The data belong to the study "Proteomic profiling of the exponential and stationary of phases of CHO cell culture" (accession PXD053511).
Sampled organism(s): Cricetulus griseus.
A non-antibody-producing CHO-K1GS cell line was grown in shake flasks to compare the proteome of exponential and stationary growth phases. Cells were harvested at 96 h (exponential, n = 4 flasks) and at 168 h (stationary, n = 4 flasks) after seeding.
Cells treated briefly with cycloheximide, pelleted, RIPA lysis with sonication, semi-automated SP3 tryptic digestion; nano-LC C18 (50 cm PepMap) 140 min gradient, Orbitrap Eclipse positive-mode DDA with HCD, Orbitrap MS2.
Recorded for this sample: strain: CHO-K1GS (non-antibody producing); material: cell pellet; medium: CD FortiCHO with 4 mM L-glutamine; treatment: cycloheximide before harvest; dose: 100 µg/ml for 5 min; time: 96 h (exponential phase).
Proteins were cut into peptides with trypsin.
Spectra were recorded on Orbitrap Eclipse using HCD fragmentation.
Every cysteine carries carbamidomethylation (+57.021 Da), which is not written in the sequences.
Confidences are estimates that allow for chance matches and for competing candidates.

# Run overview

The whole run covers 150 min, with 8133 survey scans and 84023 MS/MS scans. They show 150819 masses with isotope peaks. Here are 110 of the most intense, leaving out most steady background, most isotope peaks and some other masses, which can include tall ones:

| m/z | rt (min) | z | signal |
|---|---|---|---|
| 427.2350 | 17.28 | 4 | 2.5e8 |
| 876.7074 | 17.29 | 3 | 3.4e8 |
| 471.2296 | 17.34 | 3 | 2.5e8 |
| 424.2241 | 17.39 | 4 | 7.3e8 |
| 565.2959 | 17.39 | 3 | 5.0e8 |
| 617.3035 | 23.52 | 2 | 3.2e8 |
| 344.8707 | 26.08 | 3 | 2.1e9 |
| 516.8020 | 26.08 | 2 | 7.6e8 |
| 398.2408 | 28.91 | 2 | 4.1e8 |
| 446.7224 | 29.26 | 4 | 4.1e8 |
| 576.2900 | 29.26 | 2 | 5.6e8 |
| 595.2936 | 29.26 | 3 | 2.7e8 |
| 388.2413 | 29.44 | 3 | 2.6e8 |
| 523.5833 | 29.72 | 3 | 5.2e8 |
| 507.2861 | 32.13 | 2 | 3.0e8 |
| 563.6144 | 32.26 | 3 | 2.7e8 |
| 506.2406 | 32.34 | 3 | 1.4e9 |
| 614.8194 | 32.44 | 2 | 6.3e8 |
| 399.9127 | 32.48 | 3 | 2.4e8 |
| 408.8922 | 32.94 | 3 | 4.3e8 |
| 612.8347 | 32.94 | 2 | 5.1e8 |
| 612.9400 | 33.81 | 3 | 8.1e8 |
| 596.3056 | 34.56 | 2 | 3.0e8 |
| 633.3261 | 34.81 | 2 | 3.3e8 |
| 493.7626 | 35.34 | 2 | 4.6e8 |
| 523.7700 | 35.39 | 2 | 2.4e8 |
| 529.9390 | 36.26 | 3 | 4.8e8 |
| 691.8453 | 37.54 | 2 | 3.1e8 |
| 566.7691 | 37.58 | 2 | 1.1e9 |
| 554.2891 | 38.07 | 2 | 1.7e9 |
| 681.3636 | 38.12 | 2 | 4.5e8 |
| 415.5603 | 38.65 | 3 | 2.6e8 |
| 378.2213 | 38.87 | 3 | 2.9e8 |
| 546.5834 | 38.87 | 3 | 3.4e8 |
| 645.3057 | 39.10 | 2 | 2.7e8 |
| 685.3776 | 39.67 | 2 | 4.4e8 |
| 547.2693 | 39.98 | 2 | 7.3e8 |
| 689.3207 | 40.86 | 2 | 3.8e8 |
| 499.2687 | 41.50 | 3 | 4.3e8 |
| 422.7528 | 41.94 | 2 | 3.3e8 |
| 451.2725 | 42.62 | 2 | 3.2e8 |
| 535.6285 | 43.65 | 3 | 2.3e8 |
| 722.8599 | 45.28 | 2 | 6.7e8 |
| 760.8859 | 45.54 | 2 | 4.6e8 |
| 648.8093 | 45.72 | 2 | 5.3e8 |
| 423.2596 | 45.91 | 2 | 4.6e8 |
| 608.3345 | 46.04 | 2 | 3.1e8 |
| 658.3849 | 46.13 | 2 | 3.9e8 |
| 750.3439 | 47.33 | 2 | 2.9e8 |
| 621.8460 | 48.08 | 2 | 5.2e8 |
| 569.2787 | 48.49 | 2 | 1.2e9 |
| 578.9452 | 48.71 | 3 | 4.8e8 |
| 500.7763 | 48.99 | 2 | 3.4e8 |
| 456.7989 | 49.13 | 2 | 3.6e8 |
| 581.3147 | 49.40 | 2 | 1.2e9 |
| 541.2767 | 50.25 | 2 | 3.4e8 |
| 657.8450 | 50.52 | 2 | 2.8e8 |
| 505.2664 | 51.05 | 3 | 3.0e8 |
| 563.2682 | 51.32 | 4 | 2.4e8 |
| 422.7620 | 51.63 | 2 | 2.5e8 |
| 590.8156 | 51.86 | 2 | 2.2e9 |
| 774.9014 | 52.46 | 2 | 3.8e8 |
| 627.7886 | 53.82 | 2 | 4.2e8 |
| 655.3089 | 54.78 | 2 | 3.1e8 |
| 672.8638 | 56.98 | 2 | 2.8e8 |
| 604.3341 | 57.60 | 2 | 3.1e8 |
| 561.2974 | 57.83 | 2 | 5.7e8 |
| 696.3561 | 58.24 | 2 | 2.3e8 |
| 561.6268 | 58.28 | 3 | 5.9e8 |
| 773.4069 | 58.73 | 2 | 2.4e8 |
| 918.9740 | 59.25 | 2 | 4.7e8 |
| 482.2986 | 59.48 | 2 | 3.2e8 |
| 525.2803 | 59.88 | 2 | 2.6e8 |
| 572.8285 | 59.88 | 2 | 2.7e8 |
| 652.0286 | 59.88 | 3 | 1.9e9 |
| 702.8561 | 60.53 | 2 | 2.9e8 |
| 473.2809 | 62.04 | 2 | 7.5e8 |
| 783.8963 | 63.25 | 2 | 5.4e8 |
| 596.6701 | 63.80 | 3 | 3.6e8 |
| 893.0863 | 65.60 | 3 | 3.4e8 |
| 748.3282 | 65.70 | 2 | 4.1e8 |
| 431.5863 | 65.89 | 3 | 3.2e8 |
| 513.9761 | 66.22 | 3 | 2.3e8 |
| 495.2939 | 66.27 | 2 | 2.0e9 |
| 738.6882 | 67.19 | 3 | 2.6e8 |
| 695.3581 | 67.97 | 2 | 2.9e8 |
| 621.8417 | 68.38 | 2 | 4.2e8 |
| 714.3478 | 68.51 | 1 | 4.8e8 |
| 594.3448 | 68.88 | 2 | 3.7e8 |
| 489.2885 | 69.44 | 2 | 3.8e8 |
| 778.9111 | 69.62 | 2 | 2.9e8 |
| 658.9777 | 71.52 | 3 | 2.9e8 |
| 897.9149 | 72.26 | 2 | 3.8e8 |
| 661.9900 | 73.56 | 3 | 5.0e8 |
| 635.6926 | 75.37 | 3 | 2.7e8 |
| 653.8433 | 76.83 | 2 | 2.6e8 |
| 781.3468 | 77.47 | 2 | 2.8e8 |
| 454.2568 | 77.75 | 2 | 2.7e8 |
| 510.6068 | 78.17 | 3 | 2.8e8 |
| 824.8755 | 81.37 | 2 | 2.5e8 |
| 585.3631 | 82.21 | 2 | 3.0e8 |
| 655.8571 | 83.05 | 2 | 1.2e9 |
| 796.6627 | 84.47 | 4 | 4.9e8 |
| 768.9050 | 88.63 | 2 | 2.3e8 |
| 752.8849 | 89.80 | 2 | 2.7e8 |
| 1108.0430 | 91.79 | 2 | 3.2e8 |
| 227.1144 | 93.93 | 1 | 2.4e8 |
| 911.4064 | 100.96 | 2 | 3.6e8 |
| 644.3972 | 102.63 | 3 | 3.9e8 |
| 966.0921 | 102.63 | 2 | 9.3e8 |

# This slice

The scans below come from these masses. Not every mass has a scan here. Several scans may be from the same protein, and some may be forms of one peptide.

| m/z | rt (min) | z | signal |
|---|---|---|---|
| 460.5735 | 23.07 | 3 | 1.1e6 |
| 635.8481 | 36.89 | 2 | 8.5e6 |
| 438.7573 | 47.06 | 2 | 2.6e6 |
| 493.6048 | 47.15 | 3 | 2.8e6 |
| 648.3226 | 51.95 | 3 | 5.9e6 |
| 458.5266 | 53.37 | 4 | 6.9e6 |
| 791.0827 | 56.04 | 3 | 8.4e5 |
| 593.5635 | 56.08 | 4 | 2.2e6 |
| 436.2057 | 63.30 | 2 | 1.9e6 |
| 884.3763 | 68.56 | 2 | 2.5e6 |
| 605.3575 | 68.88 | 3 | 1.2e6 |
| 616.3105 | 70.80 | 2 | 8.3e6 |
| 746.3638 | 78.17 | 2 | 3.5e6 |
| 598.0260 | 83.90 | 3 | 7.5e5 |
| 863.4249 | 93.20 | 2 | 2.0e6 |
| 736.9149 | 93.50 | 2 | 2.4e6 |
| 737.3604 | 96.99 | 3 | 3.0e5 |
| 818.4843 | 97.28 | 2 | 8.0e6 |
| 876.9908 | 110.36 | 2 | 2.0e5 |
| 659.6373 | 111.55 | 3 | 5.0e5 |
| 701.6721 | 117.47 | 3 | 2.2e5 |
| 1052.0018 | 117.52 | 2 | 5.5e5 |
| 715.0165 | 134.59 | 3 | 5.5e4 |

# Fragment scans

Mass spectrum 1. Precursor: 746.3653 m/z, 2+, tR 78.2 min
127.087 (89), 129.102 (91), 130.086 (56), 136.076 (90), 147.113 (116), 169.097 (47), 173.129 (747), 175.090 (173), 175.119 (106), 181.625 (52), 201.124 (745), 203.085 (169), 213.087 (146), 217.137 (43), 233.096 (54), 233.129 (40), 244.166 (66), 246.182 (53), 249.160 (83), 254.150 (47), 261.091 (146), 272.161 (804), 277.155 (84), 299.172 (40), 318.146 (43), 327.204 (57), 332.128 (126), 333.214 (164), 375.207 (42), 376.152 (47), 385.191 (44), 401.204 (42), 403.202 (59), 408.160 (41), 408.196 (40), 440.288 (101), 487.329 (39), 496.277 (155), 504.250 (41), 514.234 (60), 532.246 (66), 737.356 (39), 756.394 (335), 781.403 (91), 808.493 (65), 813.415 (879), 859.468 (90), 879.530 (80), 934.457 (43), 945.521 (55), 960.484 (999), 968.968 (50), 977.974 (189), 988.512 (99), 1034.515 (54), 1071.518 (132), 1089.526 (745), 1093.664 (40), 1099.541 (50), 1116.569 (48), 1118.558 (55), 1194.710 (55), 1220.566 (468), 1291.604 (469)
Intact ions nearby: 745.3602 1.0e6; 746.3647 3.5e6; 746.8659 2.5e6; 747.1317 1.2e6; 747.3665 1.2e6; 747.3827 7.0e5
Fragment annotation: y1+ = 147.113; y2+ = 246.182; y3+ = 333.214; y4+ = 496.277; y6+ = 756.394; y7+ = 813.415; y8+ = 960.484; y9+ = 1089.526; y10+ = 1220.566; y11+ = 1291.604; b2+ = 201.124; b3+ = 272.161; b4+ = 403.202; b5+ = 532.246; y1-H2O+ = 129.102; y1-NH3+ = 130.086; y9-H2O+ = 1071.518; b3-H2O+ = 254.150; b4-H2O+ = 385.191; b5-H2O+ = 514.234; a2+ = 173.129; a3+ = 244.166; a4+ = 375.207; a5+ = 504.250; parent-H2O++ = 737.356; internal AM-CO = 175.090; internal AM = 203.085; internal ME-CO = 233.096; internal ME = 261.091; internal GPY = 318.146; internal AME = 332.128; internal MEF = 408.160; imm. Y = 136.076
Assignment: SLAMEFGPYYSVK
How sure: almost certain
From: Ribonuclease P 40 subunit (Rpp40, G3GZ25)
Probably co-isolated: NALTTLAGPLTPPVK (2+), giving b3+ = 299.172; y4+ = 440.288; y8+ = 808.493; y9+ = 879.530; y11+ = 1093.664; y12+ = 1194.710

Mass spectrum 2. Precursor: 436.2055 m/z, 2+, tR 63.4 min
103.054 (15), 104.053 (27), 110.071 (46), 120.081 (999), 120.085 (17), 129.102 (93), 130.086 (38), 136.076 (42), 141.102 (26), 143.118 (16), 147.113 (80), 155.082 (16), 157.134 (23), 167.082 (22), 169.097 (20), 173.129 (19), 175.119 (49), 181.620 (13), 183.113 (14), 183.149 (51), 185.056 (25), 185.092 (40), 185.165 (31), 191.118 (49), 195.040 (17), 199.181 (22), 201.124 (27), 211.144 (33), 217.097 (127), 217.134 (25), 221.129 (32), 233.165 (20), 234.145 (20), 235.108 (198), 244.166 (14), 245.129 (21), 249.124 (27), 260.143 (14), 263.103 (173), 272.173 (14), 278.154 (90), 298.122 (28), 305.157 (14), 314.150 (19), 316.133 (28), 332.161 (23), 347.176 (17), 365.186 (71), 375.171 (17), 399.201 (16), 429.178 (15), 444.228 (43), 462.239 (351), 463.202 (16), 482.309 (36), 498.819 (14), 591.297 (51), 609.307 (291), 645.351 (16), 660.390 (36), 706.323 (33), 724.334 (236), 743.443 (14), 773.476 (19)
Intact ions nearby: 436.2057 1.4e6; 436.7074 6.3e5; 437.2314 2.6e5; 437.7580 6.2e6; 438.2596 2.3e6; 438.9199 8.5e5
Fragment annotation: y1+ = 147.113; y2+ = 278.154; y3+ = 365.186; y4+ = 462.239; y5+ = 609.307; y5++ = 305.157; y6+ = 724.334; b2+ = 263.103; y1-H2O+ = 129.102; y1-NH3+ = 130.086; y2-H2O+ = 260.143; y3-H2O+ = 347.176; y4-H2O+ = 444.228; y5-H2O+ = 591.297; y6-H2O+ = 706.323; a2+ = 235.108; internal PS-H2O = 167.082; internal PS = 185.092; internal FP-CO = 217.134; internal FP = 245.129; internal PSM-H2O = 298.122; internal FPS-H2O = 314.150; internal PSM = 316.133; internal FPS = 332.161; internal FPSM = 463.202; imm. M = 104.053; imm. F = 120.081
Assignment: FDFPSMK
How sure: almost certain
From: Lactoylglutathione lyase (Glo1, A0A8C2M2N2)

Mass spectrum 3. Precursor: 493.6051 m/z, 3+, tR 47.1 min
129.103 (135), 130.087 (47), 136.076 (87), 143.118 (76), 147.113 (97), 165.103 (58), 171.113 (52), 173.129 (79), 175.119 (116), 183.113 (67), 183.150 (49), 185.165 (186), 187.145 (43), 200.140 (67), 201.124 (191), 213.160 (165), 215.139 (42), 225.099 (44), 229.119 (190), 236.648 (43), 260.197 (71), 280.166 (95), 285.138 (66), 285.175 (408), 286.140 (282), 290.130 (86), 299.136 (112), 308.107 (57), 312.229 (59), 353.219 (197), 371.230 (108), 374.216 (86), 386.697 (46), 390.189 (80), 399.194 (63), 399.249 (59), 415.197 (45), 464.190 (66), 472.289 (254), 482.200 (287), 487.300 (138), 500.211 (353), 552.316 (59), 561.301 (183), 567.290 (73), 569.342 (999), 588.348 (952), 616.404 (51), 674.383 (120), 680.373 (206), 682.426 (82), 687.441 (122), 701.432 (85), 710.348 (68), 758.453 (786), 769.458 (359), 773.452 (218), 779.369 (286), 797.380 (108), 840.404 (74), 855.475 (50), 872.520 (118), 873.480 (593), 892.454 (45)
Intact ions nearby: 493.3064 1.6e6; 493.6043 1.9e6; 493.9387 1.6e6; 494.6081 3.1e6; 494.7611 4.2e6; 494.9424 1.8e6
Fragment annotation: y1+ = 175.119; y4+ = 472.289; y4++ = 236.648; y5+ = 569.342; y5++ = 285.175; y6+ = 682.426; y7+ = 769.458; b2+ = 225.099; b5+ = 500.211; b6++ = 299.136; b7+ = 710.348; b8+ = 797.380; b8++ = 399.194; y5-NH3+ = 552.316; b5-H2O+ = 482.200; b6-H2O++ = 290.130; b8-H2O+ = 779.369; b8-H2O++ = 390.189; b9-H2O+ = 892.454
Assignment: HSTSSPISLPPVTR
How sure: almost certain
From: Legumain (Lgmn, G3I1H5)
Probably co-isolated: IDGITIQAR (2+), giving b2+ = 229.119; b3+ = 286.140; y3+ = 374.216; y4+ = 487.300; y5+ = 588.348; y6+ = 701.432; y7+ = 758.453; y8+ = 873.480

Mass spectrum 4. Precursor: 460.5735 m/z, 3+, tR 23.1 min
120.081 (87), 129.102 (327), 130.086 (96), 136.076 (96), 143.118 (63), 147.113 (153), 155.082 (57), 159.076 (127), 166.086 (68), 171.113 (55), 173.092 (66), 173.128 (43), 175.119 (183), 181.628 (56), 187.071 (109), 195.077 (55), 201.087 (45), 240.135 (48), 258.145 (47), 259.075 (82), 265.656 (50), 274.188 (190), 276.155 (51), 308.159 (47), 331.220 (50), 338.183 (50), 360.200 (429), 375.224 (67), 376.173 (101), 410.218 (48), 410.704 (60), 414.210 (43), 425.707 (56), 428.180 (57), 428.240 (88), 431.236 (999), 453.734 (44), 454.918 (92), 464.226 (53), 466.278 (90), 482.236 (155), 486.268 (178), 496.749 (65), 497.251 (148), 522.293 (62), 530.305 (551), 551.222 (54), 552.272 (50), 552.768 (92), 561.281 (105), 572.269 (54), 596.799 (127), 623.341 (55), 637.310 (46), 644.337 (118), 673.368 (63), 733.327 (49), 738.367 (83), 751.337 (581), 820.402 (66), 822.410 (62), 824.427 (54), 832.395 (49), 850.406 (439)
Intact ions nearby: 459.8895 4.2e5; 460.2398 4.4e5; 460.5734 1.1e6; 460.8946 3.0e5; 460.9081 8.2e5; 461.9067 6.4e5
Fragment annotation: y1+ = 175.119; y3+ = 360.200; y4+ = 431.236; y5+ = 530.305; y5++ = 265.656; b3+ = 338.183; b5+ = 482.236; b8+ = 751.337; b8++ = 376.173; b9+ = 850.406; b9++ = 425.707; y4-NH3+ = 414.210; b5-H2O+ = 464.226; b6-H2O+ = 561.281; b8-H2O+ = 733.327; b9-H2O+ = 832.395; a2+ = 173.128; a9+ = 822.410; internal VA-CO = 143.118; internal PG = 155.082; internal VA = 171.113
Assignment: LSHGSPGDVVAGQR
How sure: almost certain
From: N-acetylglucosamine-1-phosphotransferase subunits alpha/beta (Gnptab, A0A8C2MUK7)
Probably co-isolated: AEKNEADTFVEK (3+), giving y1+ = 147.113; b2+ = 201.087; y2+ = 276.155; y3+ = 375.224; y4+ = 522.293; b5+ = 572.269; y5+ = 623.341; y6+ = 738.367

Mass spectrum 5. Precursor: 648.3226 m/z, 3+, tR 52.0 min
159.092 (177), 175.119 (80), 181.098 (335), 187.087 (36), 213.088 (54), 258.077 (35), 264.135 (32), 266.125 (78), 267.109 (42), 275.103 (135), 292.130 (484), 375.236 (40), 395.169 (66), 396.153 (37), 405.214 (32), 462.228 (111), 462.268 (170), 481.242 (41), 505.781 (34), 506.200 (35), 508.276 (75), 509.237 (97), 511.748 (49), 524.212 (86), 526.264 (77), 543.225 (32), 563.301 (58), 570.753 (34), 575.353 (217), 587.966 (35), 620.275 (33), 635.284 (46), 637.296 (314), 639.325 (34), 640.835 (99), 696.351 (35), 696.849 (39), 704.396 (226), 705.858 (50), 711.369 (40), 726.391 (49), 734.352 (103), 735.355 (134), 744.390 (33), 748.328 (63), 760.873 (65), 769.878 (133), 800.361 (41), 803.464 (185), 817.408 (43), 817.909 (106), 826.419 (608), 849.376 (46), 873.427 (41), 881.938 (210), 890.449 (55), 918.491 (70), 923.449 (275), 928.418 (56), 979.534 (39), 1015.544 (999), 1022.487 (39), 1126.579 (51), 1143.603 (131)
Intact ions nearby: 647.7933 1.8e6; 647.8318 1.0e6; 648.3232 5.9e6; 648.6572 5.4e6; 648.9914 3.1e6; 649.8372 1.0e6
Fragment annotation: y1+ = 175.119; y3+ = 375.236; y4+ = 462.268; y5+ = 575.353; y6+ = 704.396; y7+ = 803.464; y8+ = 918.491; y9+ = 1015.544; y9++ = 508.276; y10+ = 1143.603; y11++ = 640.835; y13++ = 769.878; y14++ = 826.419; y15++ = 890.449; b2+ = 292.130; b3+ = 405.214; b6+ = 800.361; b7+ = 928.418; b9++ = 570.753; y10-NH3+ = 1126.579; y10-H2O++ = 563.301; y12-H2O++ = 696.351; y12-NH3++ = 696.849; y13-H2O++ = 760.873; y14-H2O++ = 817.408; y14-NH3++ = 817.909; y15-NH3++ = 881.938; b2-NH3+ = 275.103; a2+ = 264.135; internal PD = 213.088; internal HQ = 266.125; internal EH = 267.109; internal EHQ = 395.169; internal EEH = 396.153; internal IEEH = 509.237; internal EEHQ = 524.212
Assignment: YQIEEHQPDVELSTVR
How sure: almost certain
From: Ribonuclease P 40 subunit (Rpp40, G3GZ25)

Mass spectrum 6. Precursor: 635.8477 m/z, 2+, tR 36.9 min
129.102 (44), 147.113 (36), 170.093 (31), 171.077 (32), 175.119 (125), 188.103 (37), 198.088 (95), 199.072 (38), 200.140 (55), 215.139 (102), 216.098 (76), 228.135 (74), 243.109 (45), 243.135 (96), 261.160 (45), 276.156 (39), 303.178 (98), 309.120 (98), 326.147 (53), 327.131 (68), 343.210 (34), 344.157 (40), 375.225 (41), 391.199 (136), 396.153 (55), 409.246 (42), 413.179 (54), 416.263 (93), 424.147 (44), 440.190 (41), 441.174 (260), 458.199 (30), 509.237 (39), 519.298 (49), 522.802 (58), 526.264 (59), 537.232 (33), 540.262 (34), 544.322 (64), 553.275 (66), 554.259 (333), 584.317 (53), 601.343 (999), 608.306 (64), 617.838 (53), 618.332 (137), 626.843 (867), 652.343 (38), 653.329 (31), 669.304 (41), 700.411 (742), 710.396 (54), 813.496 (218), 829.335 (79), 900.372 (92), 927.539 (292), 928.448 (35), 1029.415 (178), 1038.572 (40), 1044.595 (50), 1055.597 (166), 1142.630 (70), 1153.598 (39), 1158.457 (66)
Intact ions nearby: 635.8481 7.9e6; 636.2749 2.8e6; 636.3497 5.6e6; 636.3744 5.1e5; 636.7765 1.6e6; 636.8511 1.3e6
Fragment annotation: y1+ = 175.119; y2+ = 303.178; y3+ = 416.263; y4+ = 544.322; y5+ = 601.343; y6+ = 700.411; y7+ = 813.496; y8+ = 927.539; y9+ = 1055.597; y10+ = 1142.630; b2+ = 216.098; b3+ = 344.157; b4+ = 458.199; y5-NH3+ = 584.317; y9-NH3+ = 1038.572; b2-H2O+ = 198.088; b2-NH3+ = 199.072; b3-H2O+ = 326.147; b3-NH3+ = 327.131; b4-H2O+ = 440.190; b4-NH3+ = 441.174; b5-H2O+ = 553.275; b5-NH3+ = 554.259; b6-H2O+ = 652.343; b6-NH3+ = 653.329; a2+ = 188.103; parent-H2O++ = 626.843; internal NL-CO = 200.140; internal NL = 228.135; internal QN = 243.109
Assignment: QSQNLVGQIQR
How sure: almost certain
From: Legumain (Lgmn, G3I1H5)
Probably co-isolated: IEEACEMYAR (2+), giving b2+ = 243.135; y4+ = 540.262; y5+ = 669.304; y6+ = 829.335; y7+ = 900.372; y8+ = 1029.415; y9+ = 1158.457

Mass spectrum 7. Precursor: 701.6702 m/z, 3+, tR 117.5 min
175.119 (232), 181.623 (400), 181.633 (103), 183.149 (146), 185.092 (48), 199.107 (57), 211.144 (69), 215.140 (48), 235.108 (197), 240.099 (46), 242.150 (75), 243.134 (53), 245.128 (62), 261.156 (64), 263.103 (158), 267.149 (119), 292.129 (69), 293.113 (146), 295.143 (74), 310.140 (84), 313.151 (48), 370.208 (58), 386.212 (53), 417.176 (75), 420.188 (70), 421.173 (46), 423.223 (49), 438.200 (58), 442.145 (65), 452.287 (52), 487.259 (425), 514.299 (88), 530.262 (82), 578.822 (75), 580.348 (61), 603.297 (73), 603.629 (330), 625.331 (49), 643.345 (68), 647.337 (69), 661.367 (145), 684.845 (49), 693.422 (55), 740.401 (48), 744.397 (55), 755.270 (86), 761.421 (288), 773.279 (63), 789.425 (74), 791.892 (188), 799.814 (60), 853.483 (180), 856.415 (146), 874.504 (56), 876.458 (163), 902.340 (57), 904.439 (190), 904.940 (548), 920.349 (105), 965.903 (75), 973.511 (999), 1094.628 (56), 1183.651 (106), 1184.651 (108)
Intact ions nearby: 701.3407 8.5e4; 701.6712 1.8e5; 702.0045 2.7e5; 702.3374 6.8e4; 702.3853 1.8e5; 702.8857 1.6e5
Fragment annotation: y1+ = 175.119; y4+ = 514.299; y5+ = 661.367; y6+ = 789.425; y7+ = 876.458; y8+ = 973.511; y8++ = 487.259; y10+ = 1183.651; b2+ = 263.103; b6+ = 773.279; b7+ = 920.349; y6-H2O++ = 386.212; b6-H2O+ = 755.270; b7-H2O+ = 902.340; a2+ = 235.108; internal PSQ = 313.151; y10+ 13C = 1184.651
Assignment: DFYESMFPIPSQFELPR
How sure: almost certain
From: N-acetylglucosamine-1-phosphotransferase subunits alpha/beta (Gnptab, A0A8C2MUK7)

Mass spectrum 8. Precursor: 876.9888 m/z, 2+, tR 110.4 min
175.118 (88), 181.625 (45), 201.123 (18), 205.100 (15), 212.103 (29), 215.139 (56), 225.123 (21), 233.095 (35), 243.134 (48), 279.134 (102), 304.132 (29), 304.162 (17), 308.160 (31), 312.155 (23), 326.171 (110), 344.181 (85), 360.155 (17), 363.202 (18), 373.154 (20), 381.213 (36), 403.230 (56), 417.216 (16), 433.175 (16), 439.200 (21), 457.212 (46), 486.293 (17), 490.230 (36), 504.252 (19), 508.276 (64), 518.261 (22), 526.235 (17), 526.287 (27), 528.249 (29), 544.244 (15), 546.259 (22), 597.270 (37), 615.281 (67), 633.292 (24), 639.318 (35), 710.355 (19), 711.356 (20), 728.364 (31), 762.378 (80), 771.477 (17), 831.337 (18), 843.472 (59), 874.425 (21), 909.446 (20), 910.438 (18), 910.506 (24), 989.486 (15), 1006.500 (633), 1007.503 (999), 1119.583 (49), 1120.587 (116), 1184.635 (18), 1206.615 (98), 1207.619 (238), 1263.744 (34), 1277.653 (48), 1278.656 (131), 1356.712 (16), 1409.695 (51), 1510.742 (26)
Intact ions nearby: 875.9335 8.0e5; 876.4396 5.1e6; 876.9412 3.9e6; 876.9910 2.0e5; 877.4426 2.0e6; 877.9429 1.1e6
Fragment annotation: nothing assigned
Assignment: no reliable match
A peptide near this m/z would explain some peaks: ELTMASLPFPFDVER (2+), giving y1+ = 175.118; b2+ = 243.134; y2+ = 304.162; b3+ = 344.181; y3+ = 403.230; y4+ = 518.261; b5+ = 546.259; b6+ = 633.292; y6+ = 762.378; y7+ = 909.446; y8+ = 1006.500; y9+ = 1119.583; y10+ = 1206.615; y11+ = 1277.653

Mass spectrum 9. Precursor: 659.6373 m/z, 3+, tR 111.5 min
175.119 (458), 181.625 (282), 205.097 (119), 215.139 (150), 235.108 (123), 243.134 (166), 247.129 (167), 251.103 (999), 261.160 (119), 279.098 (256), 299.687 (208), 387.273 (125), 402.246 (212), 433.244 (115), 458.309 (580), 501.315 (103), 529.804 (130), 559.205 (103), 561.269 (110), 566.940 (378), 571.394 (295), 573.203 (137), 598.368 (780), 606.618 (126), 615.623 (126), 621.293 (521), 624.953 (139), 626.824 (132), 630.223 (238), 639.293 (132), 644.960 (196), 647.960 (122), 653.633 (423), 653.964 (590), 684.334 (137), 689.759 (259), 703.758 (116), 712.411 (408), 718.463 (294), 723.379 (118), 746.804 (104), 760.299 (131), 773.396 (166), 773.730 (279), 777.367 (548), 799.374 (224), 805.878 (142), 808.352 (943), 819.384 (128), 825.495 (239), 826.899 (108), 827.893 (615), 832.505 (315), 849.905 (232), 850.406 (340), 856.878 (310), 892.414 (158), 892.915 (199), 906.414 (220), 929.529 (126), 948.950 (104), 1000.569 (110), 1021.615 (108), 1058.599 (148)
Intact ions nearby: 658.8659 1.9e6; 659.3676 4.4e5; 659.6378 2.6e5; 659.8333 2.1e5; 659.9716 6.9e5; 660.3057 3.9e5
Fragment annotation: y1+ = 175.119; y3+ = 387.273; y4+ = 458.309; y5+ = 571.394; y6+ = 718.463; y7+ = 832.505; y9+ = 1058.599; y9++ = 529.804; y14++ = 799.374; y15++ = 849.905; y15+++ = 566.940; y16+++ = 621.293; b2+ = 279.098; a2+ = 251.103; parent-H2O+++ = 653.633; parent-NH3+++ = 653.964; y15++ 13C = 850.406
Assignment: DYTGEDVTPENFLAVLR and a calcium ion in place of two protons (+37.947 Da), position not fixed by the fragments
How sure: highly likely
From: Legumain (Lgmn, G3I1H5)

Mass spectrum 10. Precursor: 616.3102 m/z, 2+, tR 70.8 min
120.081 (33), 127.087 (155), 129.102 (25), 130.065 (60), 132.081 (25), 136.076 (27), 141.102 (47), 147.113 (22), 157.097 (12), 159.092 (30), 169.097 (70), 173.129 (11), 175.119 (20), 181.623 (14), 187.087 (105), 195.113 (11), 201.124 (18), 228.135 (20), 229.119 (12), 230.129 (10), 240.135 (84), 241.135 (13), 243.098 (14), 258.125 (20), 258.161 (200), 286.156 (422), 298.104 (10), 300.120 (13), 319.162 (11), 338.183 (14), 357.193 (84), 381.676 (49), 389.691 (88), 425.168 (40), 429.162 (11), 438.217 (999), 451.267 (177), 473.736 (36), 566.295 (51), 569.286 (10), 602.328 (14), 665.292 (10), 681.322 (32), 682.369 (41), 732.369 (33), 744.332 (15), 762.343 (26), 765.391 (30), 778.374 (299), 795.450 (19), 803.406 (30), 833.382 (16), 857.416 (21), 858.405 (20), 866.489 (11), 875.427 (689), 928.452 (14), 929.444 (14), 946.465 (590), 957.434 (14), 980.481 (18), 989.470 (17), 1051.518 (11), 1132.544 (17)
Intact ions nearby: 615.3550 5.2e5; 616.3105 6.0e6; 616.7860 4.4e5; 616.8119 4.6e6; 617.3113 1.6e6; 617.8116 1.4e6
Fragment annotation: y3+ = 451.267; y4+ = 566.295; y5+ = 681.322; y6+ = 778.374; y6++ = 389.691; y7+ = 875.427; y7++ = 438.217; y8+ = 946.465; y8++ = 473.736; y9+ = 1132.544; b2+ = 286.156; b3+ = 357.193; y7-H2O+ = 857.416; y7-NH3+ = 858.405; y8-H2O+ = 928.452; y8-NH3+ = 929.444; a2+ = 258.161; internal AP-CO = 141.102; internal AP = 169.097; internal PP = 195.113; internal WA-CO = 230.129; internal WA = 258.125; internal PPDD = 425.168; internal PPDDYR = 744.332; imm. Y = 136.076; imm. W = 159.092
Assignment: VWAPPDDYRL
How sure: almost certain
From: Large ribosomal subunit protein uL13m (Mrpl13, A0A8C2MFF2)
Probably co-isolated: REPWLLASQYQDAIR (3+), giving y1+ = 175.119; b4+ = 569.286; y5+ = 602.328; b5+ = 682.369; y6+ = 765.391; b6+ = 795.450; b7+ = 866.489; y8+ = 980.481; y9+ = 1051.518

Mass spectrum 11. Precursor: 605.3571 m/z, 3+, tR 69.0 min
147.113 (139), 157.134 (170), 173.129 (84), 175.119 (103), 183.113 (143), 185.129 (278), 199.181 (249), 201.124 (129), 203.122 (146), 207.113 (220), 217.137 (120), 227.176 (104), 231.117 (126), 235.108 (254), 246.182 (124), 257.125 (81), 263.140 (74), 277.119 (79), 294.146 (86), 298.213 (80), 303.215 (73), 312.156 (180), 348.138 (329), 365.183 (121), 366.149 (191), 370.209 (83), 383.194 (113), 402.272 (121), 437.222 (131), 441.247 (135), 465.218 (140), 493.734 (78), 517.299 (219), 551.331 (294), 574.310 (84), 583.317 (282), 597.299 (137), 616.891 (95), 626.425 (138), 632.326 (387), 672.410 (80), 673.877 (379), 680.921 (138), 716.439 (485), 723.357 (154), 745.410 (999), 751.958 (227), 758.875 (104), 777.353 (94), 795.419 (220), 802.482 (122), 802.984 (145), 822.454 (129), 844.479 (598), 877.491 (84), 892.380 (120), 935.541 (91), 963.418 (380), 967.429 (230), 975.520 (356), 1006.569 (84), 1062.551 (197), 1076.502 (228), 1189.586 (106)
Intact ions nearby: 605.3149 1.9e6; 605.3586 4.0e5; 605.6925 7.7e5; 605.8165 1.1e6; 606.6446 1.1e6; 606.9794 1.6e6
Fragment annotation: y1+ = 147.113; y2+ = 246.182; y6+ = 626.425; y11++ = 616.891; y12++ = 680.921; y13++ = 716.439; y14++ = 751.958; y15++ = 802.482; b3+ = 312.156; b4+ = 383.194; y12-NH3++ = 672.410; b3-H2O+ = 294.146; b4-H2O+ = 365.183; a2+ = 183.113; y15++ 13C = 802.984
Assignment: [Gln->pyro-Glu]-QVTAAQLHLKDPVAIVK
How sure: almost certain
From: Large ribosomal subunit protein uL13m (Mrpl13, A0A8C2MFF2)
Probably co-isolated: IALAGGAALIADYGHDGTK (3+), giving b2+ = 185.129; b3+ = 298.213; y7+ = 777.353; y8+ = 892.380; y9+ = 963.418; y10+ = 1076.502; y11+ = 1189.586

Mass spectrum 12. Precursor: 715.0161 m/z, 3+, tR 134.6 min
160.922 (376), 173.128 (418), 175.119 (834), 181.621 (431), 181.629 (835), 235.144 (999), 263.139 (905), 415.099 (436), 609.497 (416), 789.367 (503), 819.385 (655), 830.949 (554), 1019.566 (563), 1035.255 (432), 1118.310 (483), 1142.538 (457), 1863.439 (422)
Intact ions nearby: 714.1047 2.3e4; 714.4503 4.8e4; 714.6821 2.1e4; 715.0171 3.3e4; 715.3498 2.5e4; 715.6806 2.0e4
Fragment annotation: nothing assigned
Assignment: not identified

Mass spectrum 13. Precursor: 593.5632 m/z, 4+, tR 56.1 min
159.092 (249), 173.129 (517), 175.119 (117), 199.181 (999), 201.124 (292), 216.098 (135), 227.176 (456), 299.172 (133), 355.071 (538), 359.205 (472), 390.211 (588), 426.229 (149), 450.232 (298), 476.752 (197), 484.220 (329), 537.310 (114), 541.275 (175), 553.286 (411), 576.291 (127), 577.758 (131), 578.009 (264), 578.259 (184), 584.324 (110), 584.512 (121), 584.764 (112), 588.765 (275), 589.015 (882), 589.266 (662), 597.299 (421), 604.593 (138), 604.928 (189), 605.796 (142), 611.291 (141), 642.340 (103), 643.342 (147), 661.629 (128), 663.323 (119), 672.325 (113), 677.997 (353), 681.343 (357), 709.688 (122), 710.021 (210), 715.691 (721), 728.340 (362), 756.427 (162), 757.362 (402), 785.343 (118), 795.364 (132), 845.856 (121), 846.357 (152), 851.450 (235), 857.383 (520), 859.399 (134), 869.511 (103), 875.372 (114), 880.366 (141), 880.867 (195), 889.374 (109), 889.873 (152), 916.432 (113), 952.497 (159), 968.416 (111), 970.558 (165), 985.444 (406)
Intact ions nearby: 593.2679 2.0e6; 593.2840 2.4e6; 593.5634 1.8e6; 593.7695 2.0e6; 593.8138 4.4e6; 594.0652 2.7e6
Fragment annotation: y1+ = 175.119; y3+ = 359.205; y5+ = 553.286; y6+ = 681.343; y8+ = 851.450; y8++ = 426.229; y9+ = 952.497; y9++ = 476.752; y10++ = 541.275; y11++ = 605.796; y14++ = 795.364; y16++ = 916.432; y16+++ = 611.291; y18+++ = 677.997; y19+++ = 715.691; b2+ = 227.176; a2+ = 199.181; internal GLQ = 299.172
Assignment: LILSLNKDTYEETGLQGHPSR
How sure: almost certain
From: Ribonuclease P 40 subunit (Rpp40, G3GZ25)

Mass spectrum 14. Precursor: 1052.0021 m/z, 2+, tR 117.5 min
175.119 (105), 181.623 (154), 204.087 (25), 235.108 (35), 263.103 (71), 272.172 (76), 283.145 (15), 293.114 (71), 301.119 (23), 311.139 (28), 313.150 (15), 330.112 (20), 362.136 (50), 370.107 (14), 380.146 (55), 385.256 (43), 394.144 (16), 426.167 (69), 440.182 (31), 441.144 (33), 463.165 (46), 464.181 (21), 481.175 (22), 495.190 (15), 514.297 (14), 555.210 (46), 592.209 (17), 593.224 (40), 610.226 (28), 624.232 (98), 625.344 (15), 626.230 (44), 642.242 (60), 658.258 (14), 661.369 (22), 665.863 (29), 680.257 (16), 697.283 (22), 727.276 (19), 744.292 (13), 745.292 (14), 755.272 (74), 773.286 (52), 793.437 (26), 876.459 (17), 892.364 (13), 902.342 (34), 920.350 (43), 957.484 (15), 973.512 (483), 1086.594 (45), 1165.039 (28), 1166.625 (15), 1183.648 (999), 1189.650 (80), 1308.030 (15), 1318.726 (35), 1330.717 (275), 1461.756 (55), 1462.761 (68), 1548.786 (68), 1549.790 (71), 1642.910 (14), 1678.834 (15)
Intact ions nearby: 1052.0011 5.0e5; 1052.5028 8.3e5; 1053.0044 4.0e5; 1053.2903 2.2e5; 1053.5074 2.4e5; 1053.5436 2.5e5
The same neutral mass as scan 7, in a different charge state and at about the same time. Recurring here: that scan's b6+, b7+, y1+, y4+, y5+, y7+, y8+ and y10+.
Fragment annotation: y1+ = 175.119; y2+ = 272.172; y3+ = 385.256; y4+ = 514.297; y5+ = 661.369; y7+ = 876.459; y8+ = 973.512; y9+ = 1086.594; y10+ = 1183.648; y11+ = 1330.717; y11++ = 665.863; y12+ = 1461.756; y13+ = 1548.786; b2+ = 263.103; b3+ = 426.167; b4+ = 555.210; b5+ = 642.242; b6+ = 773.286; b7+ = 920.350; y10-NH3+ = 1166.625; b5-H2O+ = 624.232; b6-H2O+ = 755.272; b7-H2O+ = 902.342; a2+ = 235.108; a6+ = 745.292; internal FY-CO = 283.145; internal YE = 293.114; internal FY = 311.139; internal PSQ = 313.150; internal YES-H2O = 362.136; internal YES = 380.146; internal FYE = 440.182; internal ESMF = 495.190; y12+ 13C = 1462.761; y13+ 13C = 1549.790
Assignment: DFYESMFPIPSQFELPR
How sure: almost certain
From: N-acetylglucosamine-1-phosphotransferase subunits alpha/beta (Gnptab, A0A8C2MUK7)

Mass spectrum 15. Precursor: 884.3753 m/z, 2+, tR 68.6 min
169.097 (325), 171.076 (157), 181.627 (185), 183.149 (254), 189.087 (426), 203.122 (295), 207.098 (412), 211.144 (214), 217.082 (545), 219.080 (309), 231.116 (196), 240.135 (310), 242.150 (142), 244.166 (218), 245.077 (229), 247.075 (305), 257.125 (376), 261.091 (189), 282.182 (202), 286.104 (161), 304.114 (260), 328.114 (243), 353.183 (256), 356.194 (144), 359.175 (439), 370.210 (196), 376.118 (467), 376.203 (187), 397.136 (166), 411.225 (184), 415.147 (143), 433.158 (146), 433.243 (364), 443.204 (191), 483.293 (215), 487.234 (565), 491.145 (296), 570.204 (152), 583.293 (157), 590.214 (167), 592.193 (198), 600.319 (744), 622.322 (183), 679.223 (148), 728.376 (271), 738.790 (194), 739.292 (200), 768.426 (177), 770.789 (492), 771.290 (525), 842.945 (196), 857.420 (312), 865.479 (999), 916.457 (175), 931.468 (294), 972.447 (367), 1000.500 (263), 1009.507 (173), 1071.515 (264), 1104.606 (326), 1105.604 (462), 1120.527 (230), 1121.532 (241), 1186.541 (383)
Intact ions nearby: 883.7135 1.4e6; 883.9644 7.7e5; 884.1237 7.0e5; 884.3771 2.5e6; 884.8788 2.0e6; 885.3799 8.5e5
Fragment annotation: y2+ = 207.098; b2+ = 231.116; b3+ = 359.175; b4+ = 487.234; b5+ = 600.319; b6+ = 728.376; b7+ = 857.420; b8+ = 972.447; b9+ = 1071.515; b10+ = 1186.541; y2-H2O+ = 189.087; y3-H2O+ = 304.114; y4-H2O+ = 433.158; y6-H2O+ = 679.223; b5-NH3+ = 583.293; a2+ = 203.122; internal VQQ = 356.194; internal QQL = 370.210; internal DME = 376.118; internal DMED = 491.145
Assignment: MVQQLQEDVDMEDTS
How sure: almost certain
From: Probable ribosome biogenesis protein RLP24 (Rsl24d1, G3GRJ5)
Probably co-isolated: LPEDDEPPARPPPPPPAGVSPLAEPAAPPSTPAAPK (4+), giving b2+ = 211.144; y2+ = 244.166; y5+ = 483.293; y8+ = 768.426; y9+ = 865.479; y12+ = 1104.606; b10+ = 1120.527

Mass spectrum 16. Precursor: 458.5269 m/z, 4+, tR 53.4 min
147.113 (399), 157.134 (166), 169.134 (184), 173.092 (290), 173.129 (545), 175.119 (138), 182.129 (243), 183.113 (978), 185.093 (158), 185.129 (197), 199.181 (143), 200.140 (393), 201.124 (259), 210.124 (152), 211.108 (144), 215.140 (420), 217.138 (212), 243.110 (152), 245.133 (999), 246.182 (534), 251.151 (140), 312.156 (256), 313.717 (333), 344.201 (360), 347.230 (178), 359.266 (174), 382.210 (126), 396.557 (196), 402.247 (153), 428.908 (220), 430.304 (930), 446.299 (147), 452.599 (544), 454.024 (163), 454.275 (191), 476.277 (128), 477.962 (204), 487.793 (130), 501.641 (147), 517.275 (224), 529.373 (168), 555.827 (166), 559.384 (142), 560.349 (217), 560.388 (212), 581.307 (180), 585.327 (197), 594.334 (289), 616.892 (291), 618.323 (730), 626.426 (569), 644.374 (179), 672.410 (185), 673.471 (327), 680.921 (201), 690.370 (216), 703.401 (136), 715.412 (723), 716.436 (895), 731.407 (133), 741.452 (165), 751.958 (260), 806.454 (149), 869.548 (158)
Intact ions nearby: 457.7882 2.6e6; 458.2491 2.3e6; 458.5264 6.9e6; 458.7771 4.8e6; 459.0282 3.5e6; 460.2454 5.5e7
Relative to scan 11, this peptide measures about 17.03 Da heavier. Recurring here: that scan's y1+, y2+, y6+, y11++, y12++, y13++ and y14++.
Fragment annotation: y1+ = 147.113; y2+ = 246.182; y3+ = 359.266; y4+ = 430.304; y5+ = 529.373; y6+ = 626.426; y6++ = 313.717; y7+ = 741.452; y8+ = 869.548; y10++ = 560.349; y11++ = 616.892; y12++ = 680.921; y13++ = 716.436; y13+++ = 477.962; y14++ = 751.958; y14+++ = 501.641; y12-NH3++ = 672.410; b2-H2O+ = 210.124; b2-NH3+ = 211.108; b3-NH3+ = 312.156; b4-H2O+ = 382.210; b6-H2O+ = 581.307; b11-H2O++ = 594.334; a2+ = 200.140; parent-H2O++++ = 454.024; internal AI-CO = 157.134; internal TA = 173.092; internal VT-CO = 173.129; internal VT-H2O = 183.113; internal AI = 185.129; internal VT = 201.124; internal LH = 251.151; parent-H2O++++ 13C = 454.275
Assignment: QVTAAQLHLKDPVAIVK
How sure: almost certain
From: Large ribosomal subunit protein uL13m (Mrpl13, A0A8C2MFF2)
Probably co-isolated: GGQLLVSLK (2+), giving b3+ = 243.110; y3+ = 347.230; y4+ = 446.299; y5+ = 559.384

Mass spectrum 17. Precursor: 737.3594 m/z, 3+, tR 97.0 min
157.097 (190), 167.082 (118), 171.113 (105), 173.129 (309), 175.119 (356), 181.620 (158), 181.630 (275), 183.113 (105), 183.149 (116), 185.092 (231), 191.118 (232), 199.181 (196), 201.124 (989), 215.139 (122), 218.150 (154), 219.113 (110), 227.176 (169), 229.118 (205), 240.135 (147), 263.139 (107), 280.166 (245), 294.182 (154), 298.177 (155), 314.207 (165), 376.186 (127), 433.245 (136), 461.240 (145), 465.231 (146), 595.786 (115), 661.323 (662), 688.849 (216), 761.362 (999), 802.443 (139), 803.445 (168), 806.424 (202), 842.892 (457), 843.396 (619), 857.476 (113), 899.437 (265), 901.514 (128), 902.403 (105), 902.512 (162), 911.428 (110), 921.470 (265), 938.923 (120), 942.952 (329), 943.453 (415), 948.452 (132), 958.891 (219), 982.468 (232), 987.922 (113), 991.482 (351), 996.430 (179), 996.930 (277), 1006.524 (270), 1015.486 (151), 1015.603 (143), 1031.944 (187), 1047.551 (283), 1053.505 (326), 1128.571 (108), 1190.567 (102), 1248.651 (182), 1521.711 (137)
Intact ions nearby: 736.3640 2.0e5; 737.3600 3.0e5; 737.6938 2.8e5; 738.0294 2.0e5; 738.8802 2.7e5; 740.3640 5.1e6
Fragment annotation: y2+ = 218.150; y8+ = 911.428; y9+ = 982.468; y10+ = 1053.505; y11+ = 1190.567; y11++ = 595.786; y14+ = 1521.711; y14++ = 761.362; y15++ = 842.892; y16++ = 899.437; y17++ = 942.952; y18++ = 991.482; y18+++ = 661.323; b2+ = 229.118; b17-NH3++ = 938.923; a2+ = 201.124; a3+ = 298.177; internal PSLY = 461.240; y15++ 13C = 843.396; y17++ 13C = 943.453
Assignment: DLPSLYPSFHAASDMFNVAK
How sure: almost certain
From: N-acetylglucosamine-1-phosphotransferase subunits alpha/beta (Gnptab, A0A8C2MUK7)

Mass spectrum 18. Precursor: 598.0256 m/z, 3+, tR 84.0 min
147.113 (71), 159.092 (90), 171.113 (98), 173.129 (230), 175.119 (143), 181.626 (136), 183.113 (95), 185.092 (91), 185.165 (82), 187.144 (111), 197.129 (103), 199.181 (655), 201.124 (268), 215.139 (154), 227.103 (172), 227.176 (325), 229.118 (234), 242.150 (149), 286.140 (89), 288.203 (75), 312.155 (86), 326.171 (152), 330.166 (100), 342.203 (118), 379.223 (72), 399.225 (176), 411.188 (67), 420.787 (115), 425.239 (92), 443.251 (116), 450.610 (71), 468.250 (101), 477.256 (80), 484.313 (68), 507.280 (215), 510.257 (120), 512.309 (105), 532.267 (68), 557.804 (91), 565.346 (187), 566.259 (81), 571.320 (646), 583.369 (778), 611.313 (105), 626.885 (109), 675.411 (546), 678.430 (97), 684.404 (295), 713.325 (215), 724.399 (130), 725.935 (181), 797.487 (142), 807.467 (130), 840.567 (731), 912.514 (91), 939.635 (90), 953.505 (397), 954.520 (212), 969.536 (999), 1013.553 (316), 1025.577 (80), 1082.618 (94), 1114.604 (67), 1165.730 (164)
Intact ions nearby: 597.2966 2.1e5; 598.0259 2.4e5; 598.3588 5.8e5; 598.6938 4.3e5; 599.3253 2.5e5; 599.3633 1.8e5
Fragment annotation: y1+ = 175.119; y7+ = 840.567; y7++ = 420.787; y8+ = 939.635; y10+ = 1165.730; y10++ = 583.369; y11++ = 626.885; y12++ = 675.411; y13++ = 725.935; b2+ = 229.118; b3+ = 342.203; b4+ = 443.251; b4-H2O+ = 425.239; a2+ = 201.124; internal TPS = 286.140; internal DLT-H2O = 312.155; internal PEV = 326.171; internal DLT = 330.166; internal LTPS = 399.225; internal PSPE = 411.188; internal PSPEV = 510.257
Assignment: LDLTPSPEVPLTILKR
How sure: almost certain
From: Legumain (Lgmn, G3I1H5)

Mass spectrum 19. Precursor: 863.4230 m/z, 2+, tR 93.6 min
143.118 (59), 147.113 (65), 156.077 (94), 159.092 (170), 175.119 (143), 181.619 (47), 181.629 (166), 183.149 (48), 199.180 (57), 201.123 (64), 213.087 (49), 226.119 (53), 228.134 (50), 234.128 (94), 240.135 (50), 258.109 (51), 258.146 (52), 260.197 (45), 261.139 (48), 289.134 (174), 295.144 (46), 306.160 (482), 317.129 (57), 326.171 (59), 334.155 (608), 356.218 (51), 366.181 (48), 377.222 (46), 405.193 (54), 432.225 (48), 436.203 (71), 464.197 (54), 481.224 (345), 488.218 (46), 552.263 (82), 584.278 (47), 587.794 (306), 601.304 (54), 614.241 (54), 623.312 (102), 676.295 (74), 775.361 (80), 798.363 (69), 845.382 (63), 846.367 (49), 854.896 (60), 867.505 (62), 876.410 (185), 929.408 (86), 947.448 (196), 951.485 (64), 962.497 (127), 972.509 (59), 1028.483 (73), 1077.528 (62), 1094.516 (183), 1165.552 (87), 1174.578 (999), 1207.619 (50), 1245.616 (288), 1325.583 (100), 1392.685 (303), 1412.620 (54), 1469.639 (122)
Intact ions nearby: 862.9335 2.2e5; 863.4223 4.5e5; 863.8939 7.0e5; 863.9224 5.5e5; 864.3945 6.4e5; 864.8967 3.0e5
Fragment annotation: y1+ = 147.113; y3+ = 377.222; y9+ = 962.497; y10+ = 1077.528; y11+ = 1174.578; y11++ = 587.794; y12+ = 1245.616; y12++ = 623.312; y13+ = 1392.685; b2+ = 334.155; b3+ = 481.224; b4+ = 552.263; a2+ = 306.160; internal PD = 213.087; internal QE = 258.109; internal FF = 295.144; internal FFA = 366.181; internal PDGSQE = 614.241; imm. W = 159.092
Assignment: WFFAPDGSQEALMVK
How sure: almost certain
From: V-set and transmembrane domain-containing protein 4 (Vstm4, A0A8C2LEX0)
Probably co-isolated: SGIGSCAFATVEDYLH (2+), giving y1+ = 156.077; b3+ = 258.146; y3+ = 432.225; y5+ = 676.295; y6+ = 775.361; y7+ = 876.410; y8+ = 947.448; y9+ = 1094.516; y10+ = 1165.552; y11+ = 1325.583; y12+ = 1412.620; y13+ = 1469.639

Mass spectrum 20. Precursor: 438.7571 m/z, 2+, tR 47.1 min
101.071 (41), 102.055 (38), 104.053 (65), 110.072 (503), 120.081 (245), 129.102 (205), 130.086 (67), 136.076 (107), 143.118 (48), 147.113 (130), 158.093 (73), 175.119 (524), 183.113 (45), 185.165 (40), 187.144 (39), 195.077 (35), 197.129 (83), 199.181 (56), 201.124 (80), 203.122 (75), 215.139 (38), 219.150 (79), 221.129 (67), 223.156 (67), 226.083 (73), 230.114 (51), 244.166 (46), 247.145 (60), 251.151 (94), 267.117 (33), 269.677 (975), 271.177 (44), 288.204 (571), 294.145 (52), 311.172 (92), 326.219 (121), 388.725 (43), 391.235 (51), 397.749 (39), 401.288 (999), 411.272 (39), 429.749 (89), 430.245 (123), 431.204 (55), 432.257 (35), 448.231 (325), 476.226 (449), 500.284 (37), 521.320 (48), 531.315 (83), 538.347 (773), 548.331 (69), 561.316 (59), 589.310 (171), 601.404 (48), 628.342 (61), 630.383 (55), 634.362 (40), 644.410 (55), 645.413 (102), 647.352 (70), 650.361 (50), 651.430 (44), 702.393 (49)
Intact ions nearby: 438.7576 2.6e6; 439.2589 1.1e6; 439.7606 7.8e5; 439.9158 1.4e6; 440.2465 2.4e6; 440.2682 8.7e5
Fragment annotation: y1+ = 175.119; y2+ = 288.204; y3+ = 401.288; y4+ = 538.347; y4++ = 269.677; y5+ = 651.430; y5++ = 326.219; b2+ = 226.083; b4+ = 476.226; b5+ = 589.310; b6+ = 702.393; y1-NH3+ = 158.093; y2-NH3+ = 271.177; y4-NH3+ = 521.320; a3+ = 311.172; a4+ = 448.231; a5+ = 561.316; parent-H2O++ = 429.749; parent-NH3++ = 430.245; internal IH-CO = 223.156; internal IH = 251.151; imm. Q = 101.071; imm. H = 110.072
Assignment: [Gln->pyro-Glu]-QNIHLIR
How sure: highly likely
From: Probable ribosome biogenesis protein RLP24 (Rsl24d1, G3GRJ5)

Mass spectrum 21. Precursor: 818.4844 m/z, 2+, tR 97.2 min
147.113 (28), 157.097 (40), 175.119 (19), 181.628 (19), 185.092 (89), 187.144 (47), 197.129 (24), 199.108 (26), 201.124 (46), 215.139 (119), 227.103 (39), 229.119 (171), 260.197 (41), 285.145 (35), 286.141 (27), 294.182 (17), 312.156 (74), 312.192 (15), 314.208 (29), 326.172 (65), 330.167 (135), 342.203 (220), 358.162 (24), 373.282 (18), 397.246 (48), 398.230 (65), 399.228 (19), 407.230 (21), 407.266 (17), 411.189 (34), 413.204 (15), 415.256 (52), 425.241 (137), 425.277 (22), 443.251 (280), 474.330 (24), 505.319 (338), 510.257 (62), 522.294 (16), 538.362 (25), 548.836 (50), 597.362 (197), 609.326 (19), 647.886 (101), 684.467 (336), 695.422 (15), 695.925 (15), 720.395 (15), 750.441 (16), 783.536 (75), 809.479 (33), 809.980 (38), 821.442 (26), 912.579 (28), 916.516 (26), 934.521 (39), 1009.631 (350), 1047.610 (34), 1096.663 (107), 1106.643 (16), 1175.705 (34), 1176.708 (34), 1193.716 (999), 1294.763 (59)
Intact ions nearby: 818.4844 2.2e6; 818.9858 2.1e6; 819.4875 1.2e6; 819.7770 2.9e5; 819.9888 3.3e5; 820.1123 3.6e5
Against scan 18, the neutral mass is about 156.10 Da lighter. Recurring here: scan 18's b2+, b3+ and b4+. Moved by the same mass, divided by the ion's charge: that scan's y7+ to 684.467 (y6+ here), y8+ to 783.536 (y7+ here), y10+ to 1009.631 (y9+ here), y10++ to 505.319 (y9++ here), y11++ to 548.836 (y10++ here).
Fragment annotation: y1+ = 147.113; y2+ = 260.197; y3+ = 373.282; y4+ = 474.330; y6+ = 684.467; y7+ = 783.536; y8+ = 912.579; y9+ = 1009.631; y9++ = 505.319; y10+ = 1096.663; y10++ = 548.836; y11+ = 1193.716; y11++ = 597.362; y12+ = 1294.763; y12++ = 647.886; b2+ = 229.119; b3+ = 342.203; b4+ = 443.251; y11-H2O+ = 1175.705; y13-H2O++ = 695.422; b4-H2O+ = 425.241; b5-H2O+ = 522.294; b6-H2O+ = 609.326; a2+ = 201.124; a3+ = 314.208; a4+ = 415.256; parent-H2O++ = 809.479; internal PS-CO = 157.097; internal PS = 185.092; internal LT-CO = 187.144; internal VP = 197.129; internal TP = 199.108; internal LT = 215.139; internal PE = 227.103; internal TPS = 286.141; internal LTP-H2O = 294.182; internal DLT-H2O = 312.156; internal LTP = 312.192; internal PEV = 326.172; internal DLT = 330.167; internal LTPS = 399.228; internal PSPE = 411.189; internal SPEV = 413.204; internal PLTI = 425.277; internal PSPEV = 510.257; internal PLTIL = 538.362; y13-H2O++ 13C = 695.925; parent-H2O++ 13C = 809.980; y11-H2O+ 13C = 1176.708
Assignment: LDLTPSPEVPLTILK
How sure: almost certain
From: Legumain (Lgmn, G3I1H5)

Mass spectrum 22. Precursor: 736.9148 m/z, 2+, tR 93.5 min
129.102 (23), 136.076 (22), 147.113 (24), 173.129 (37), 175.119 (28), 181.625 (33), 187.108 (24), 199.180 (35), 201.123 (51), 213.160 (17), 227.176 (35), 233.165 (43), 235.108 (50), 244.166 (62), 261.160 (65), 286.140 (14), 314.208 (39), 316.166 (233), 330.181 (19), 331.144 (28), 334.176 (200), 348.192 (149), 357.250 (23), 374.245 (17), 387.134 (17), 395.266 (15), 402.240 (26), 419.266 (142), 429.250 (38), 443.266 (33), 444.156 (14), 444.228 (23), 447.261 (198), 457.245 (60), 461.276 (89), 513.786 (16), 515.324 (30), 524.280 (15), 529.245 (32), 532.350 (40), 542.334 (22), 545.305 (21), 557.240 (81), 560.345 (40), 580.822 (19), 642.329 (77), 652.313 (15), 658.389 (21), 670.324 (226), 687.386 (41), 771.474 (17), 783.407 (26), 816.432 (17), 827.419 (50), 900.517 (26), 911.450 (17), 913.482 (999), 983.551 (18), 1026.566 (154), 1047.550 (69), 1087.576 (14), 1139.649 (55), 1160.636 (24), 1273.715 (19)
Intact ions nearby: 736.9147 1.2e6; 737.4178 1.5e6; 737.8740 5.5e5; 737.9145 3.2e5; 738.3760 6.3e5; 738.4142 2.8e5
Fragment annotation: y1+ = 147.113; y2+ = 244.166; y3+ = 357.250; y6+ = 687.386; y7+ = 816.432; y8+ = 913.482; y8++ = 457.245; y9+ = 1026.566; y9++ = 513.786; y10+ = 1139.649; b2+ = 187.108; b3+ = 334.176; b4+ = 447.261; b5+ = 560.345; y1-H2O+ = 129.102; b3-H2O+ = 316.166; b4-H2O+ = 429.250; b5-H2O+ = 542.334; a4+ = 419.266; a5+ = 532.350; internal LI-CO = 199.180; internal LI = 227.176; internal FL-CO = 233.165; internal SF = 235.108; internal FL = 261.160; internal SFL-H2O = 330.181; internal CGL = 331.144; internal SFL = 348.192; internal FLI = 374.245; internal PEC = 387.134; internal PECG = 444.156; internal CGLL = 444.228; internal SFLI = 461.276; internal PECGL = 557.240; internal PECGLL = 670.324
Assignment: VSFLIPECGLLPK
How sure: almost certain
From: Ribonuclease P 40 subunit (Rpp40, G3GZ25)

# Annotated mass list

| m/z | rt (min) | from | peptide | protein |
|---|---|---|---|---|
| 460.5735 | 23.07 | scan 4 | LSHGSPGDVVAGQR | Gnptab |
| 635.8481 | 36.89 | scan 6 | QSQNLVGQIQR | Lgmn |
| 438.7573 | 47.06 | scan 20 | [Gln->pyro-Glu]-QNIHLIR | Rsl24d1 |
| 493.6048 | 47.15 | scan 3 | HSTSSPISLPPVTR | Lgmn |
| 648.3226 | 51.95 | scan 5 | YQIEEHQPDVELSTVR | Rpp40 |
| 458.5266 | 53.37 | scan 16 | QVTAAQLHLKDPVAIVK | Mrpl13 |
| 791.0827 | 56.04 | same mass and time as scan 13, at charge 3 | LILSLNKDTYEETGLQGHPSR | Rpp40 |
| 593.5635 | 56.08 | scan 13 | LILSLNKDTYEETGLQGHPSR | Rpp40 |
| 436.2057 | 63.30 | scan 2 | FDFPSMK | Glo1 |
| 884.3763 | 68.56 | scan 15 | MVQQLQEDVDMEDTS | Rsl24d1 |
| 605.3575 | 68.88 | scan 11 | [Gln->pyro-Glu]-QVTAAQLHLKDPVAIVK | Mrpl13 |
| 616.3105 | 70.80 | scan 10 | VWAPPDDYRL | Mrpl13 |
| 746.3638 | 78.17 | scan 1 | SLAMEFGPYYSVK | Rpp40 |
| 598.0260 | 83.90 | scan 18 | LDLTPSPEVPLTILKR | Lgmn |
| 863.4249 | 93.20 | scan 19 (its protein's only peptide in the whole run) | WFFAPDGSQEALMVK | Vstm4 (rests on one peptide) |
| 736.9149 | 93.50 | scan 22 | VSFLIPECGLLPK | Rpp40 |
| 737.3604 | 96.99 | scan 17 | DLPSLYPSFHAASDMFNVAK | Gnptab |
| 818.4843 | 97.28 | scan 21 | LDLTPSPEVPLTILK | Lgmn |
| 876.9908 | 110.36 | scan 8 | no label | - |
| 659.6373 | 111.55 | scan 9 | DYTGEDVTPENFLAVLR plus a calcium ion in place of two protons (+37.947 Da), site not determined | Lgmn |
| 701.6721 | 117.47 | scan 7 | DFYESMFPIPSQFELPR | Gnptab |
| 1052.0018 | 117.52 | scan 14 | DFYESMFPIPSQFELPR | Gnptab |
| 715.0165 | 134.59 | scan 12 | no label | - |

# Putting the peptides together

- Scans 1, 5, 13 and 22: 4 peptides of Ribonuclease P 40 subunit (Rpp40, G3GZ25). These scans cover residues 42-54, 58-70, 115-135 and 198-213 of its 361 residues.
- Scans 3, 6, 9, 18 and 21: 5 peptides of Legumain (Lgmn, G3I1H5). These scans cover residues 107-123, 293-322 and 332-342 of its 438 residues.
- Scans 4, 7, 14 and 17: 3 peptides of N-acetylglucosamine-1-phosphotransferase subunits alpha/beta (Gnptab, A0A8C2MUK7). These scans cover residues 153-172, 769-782 and 1151-1167 of its 1237 residues.
- Scans 10, 11 and 16: 2 peptides of Large ribosomal subunit protein uL13m (Mrpl13, A0A8C2MFF2). These scans cover residues 89-105 and 169-178 of its 178 residues.
- Scans 15 and 20: 2 peptides of Probable ribosome biogenesis protein RLP24 (Rsl24d1, G3GRJ5). These scans cover residues 129-135 and 149-163 of its 163 residues.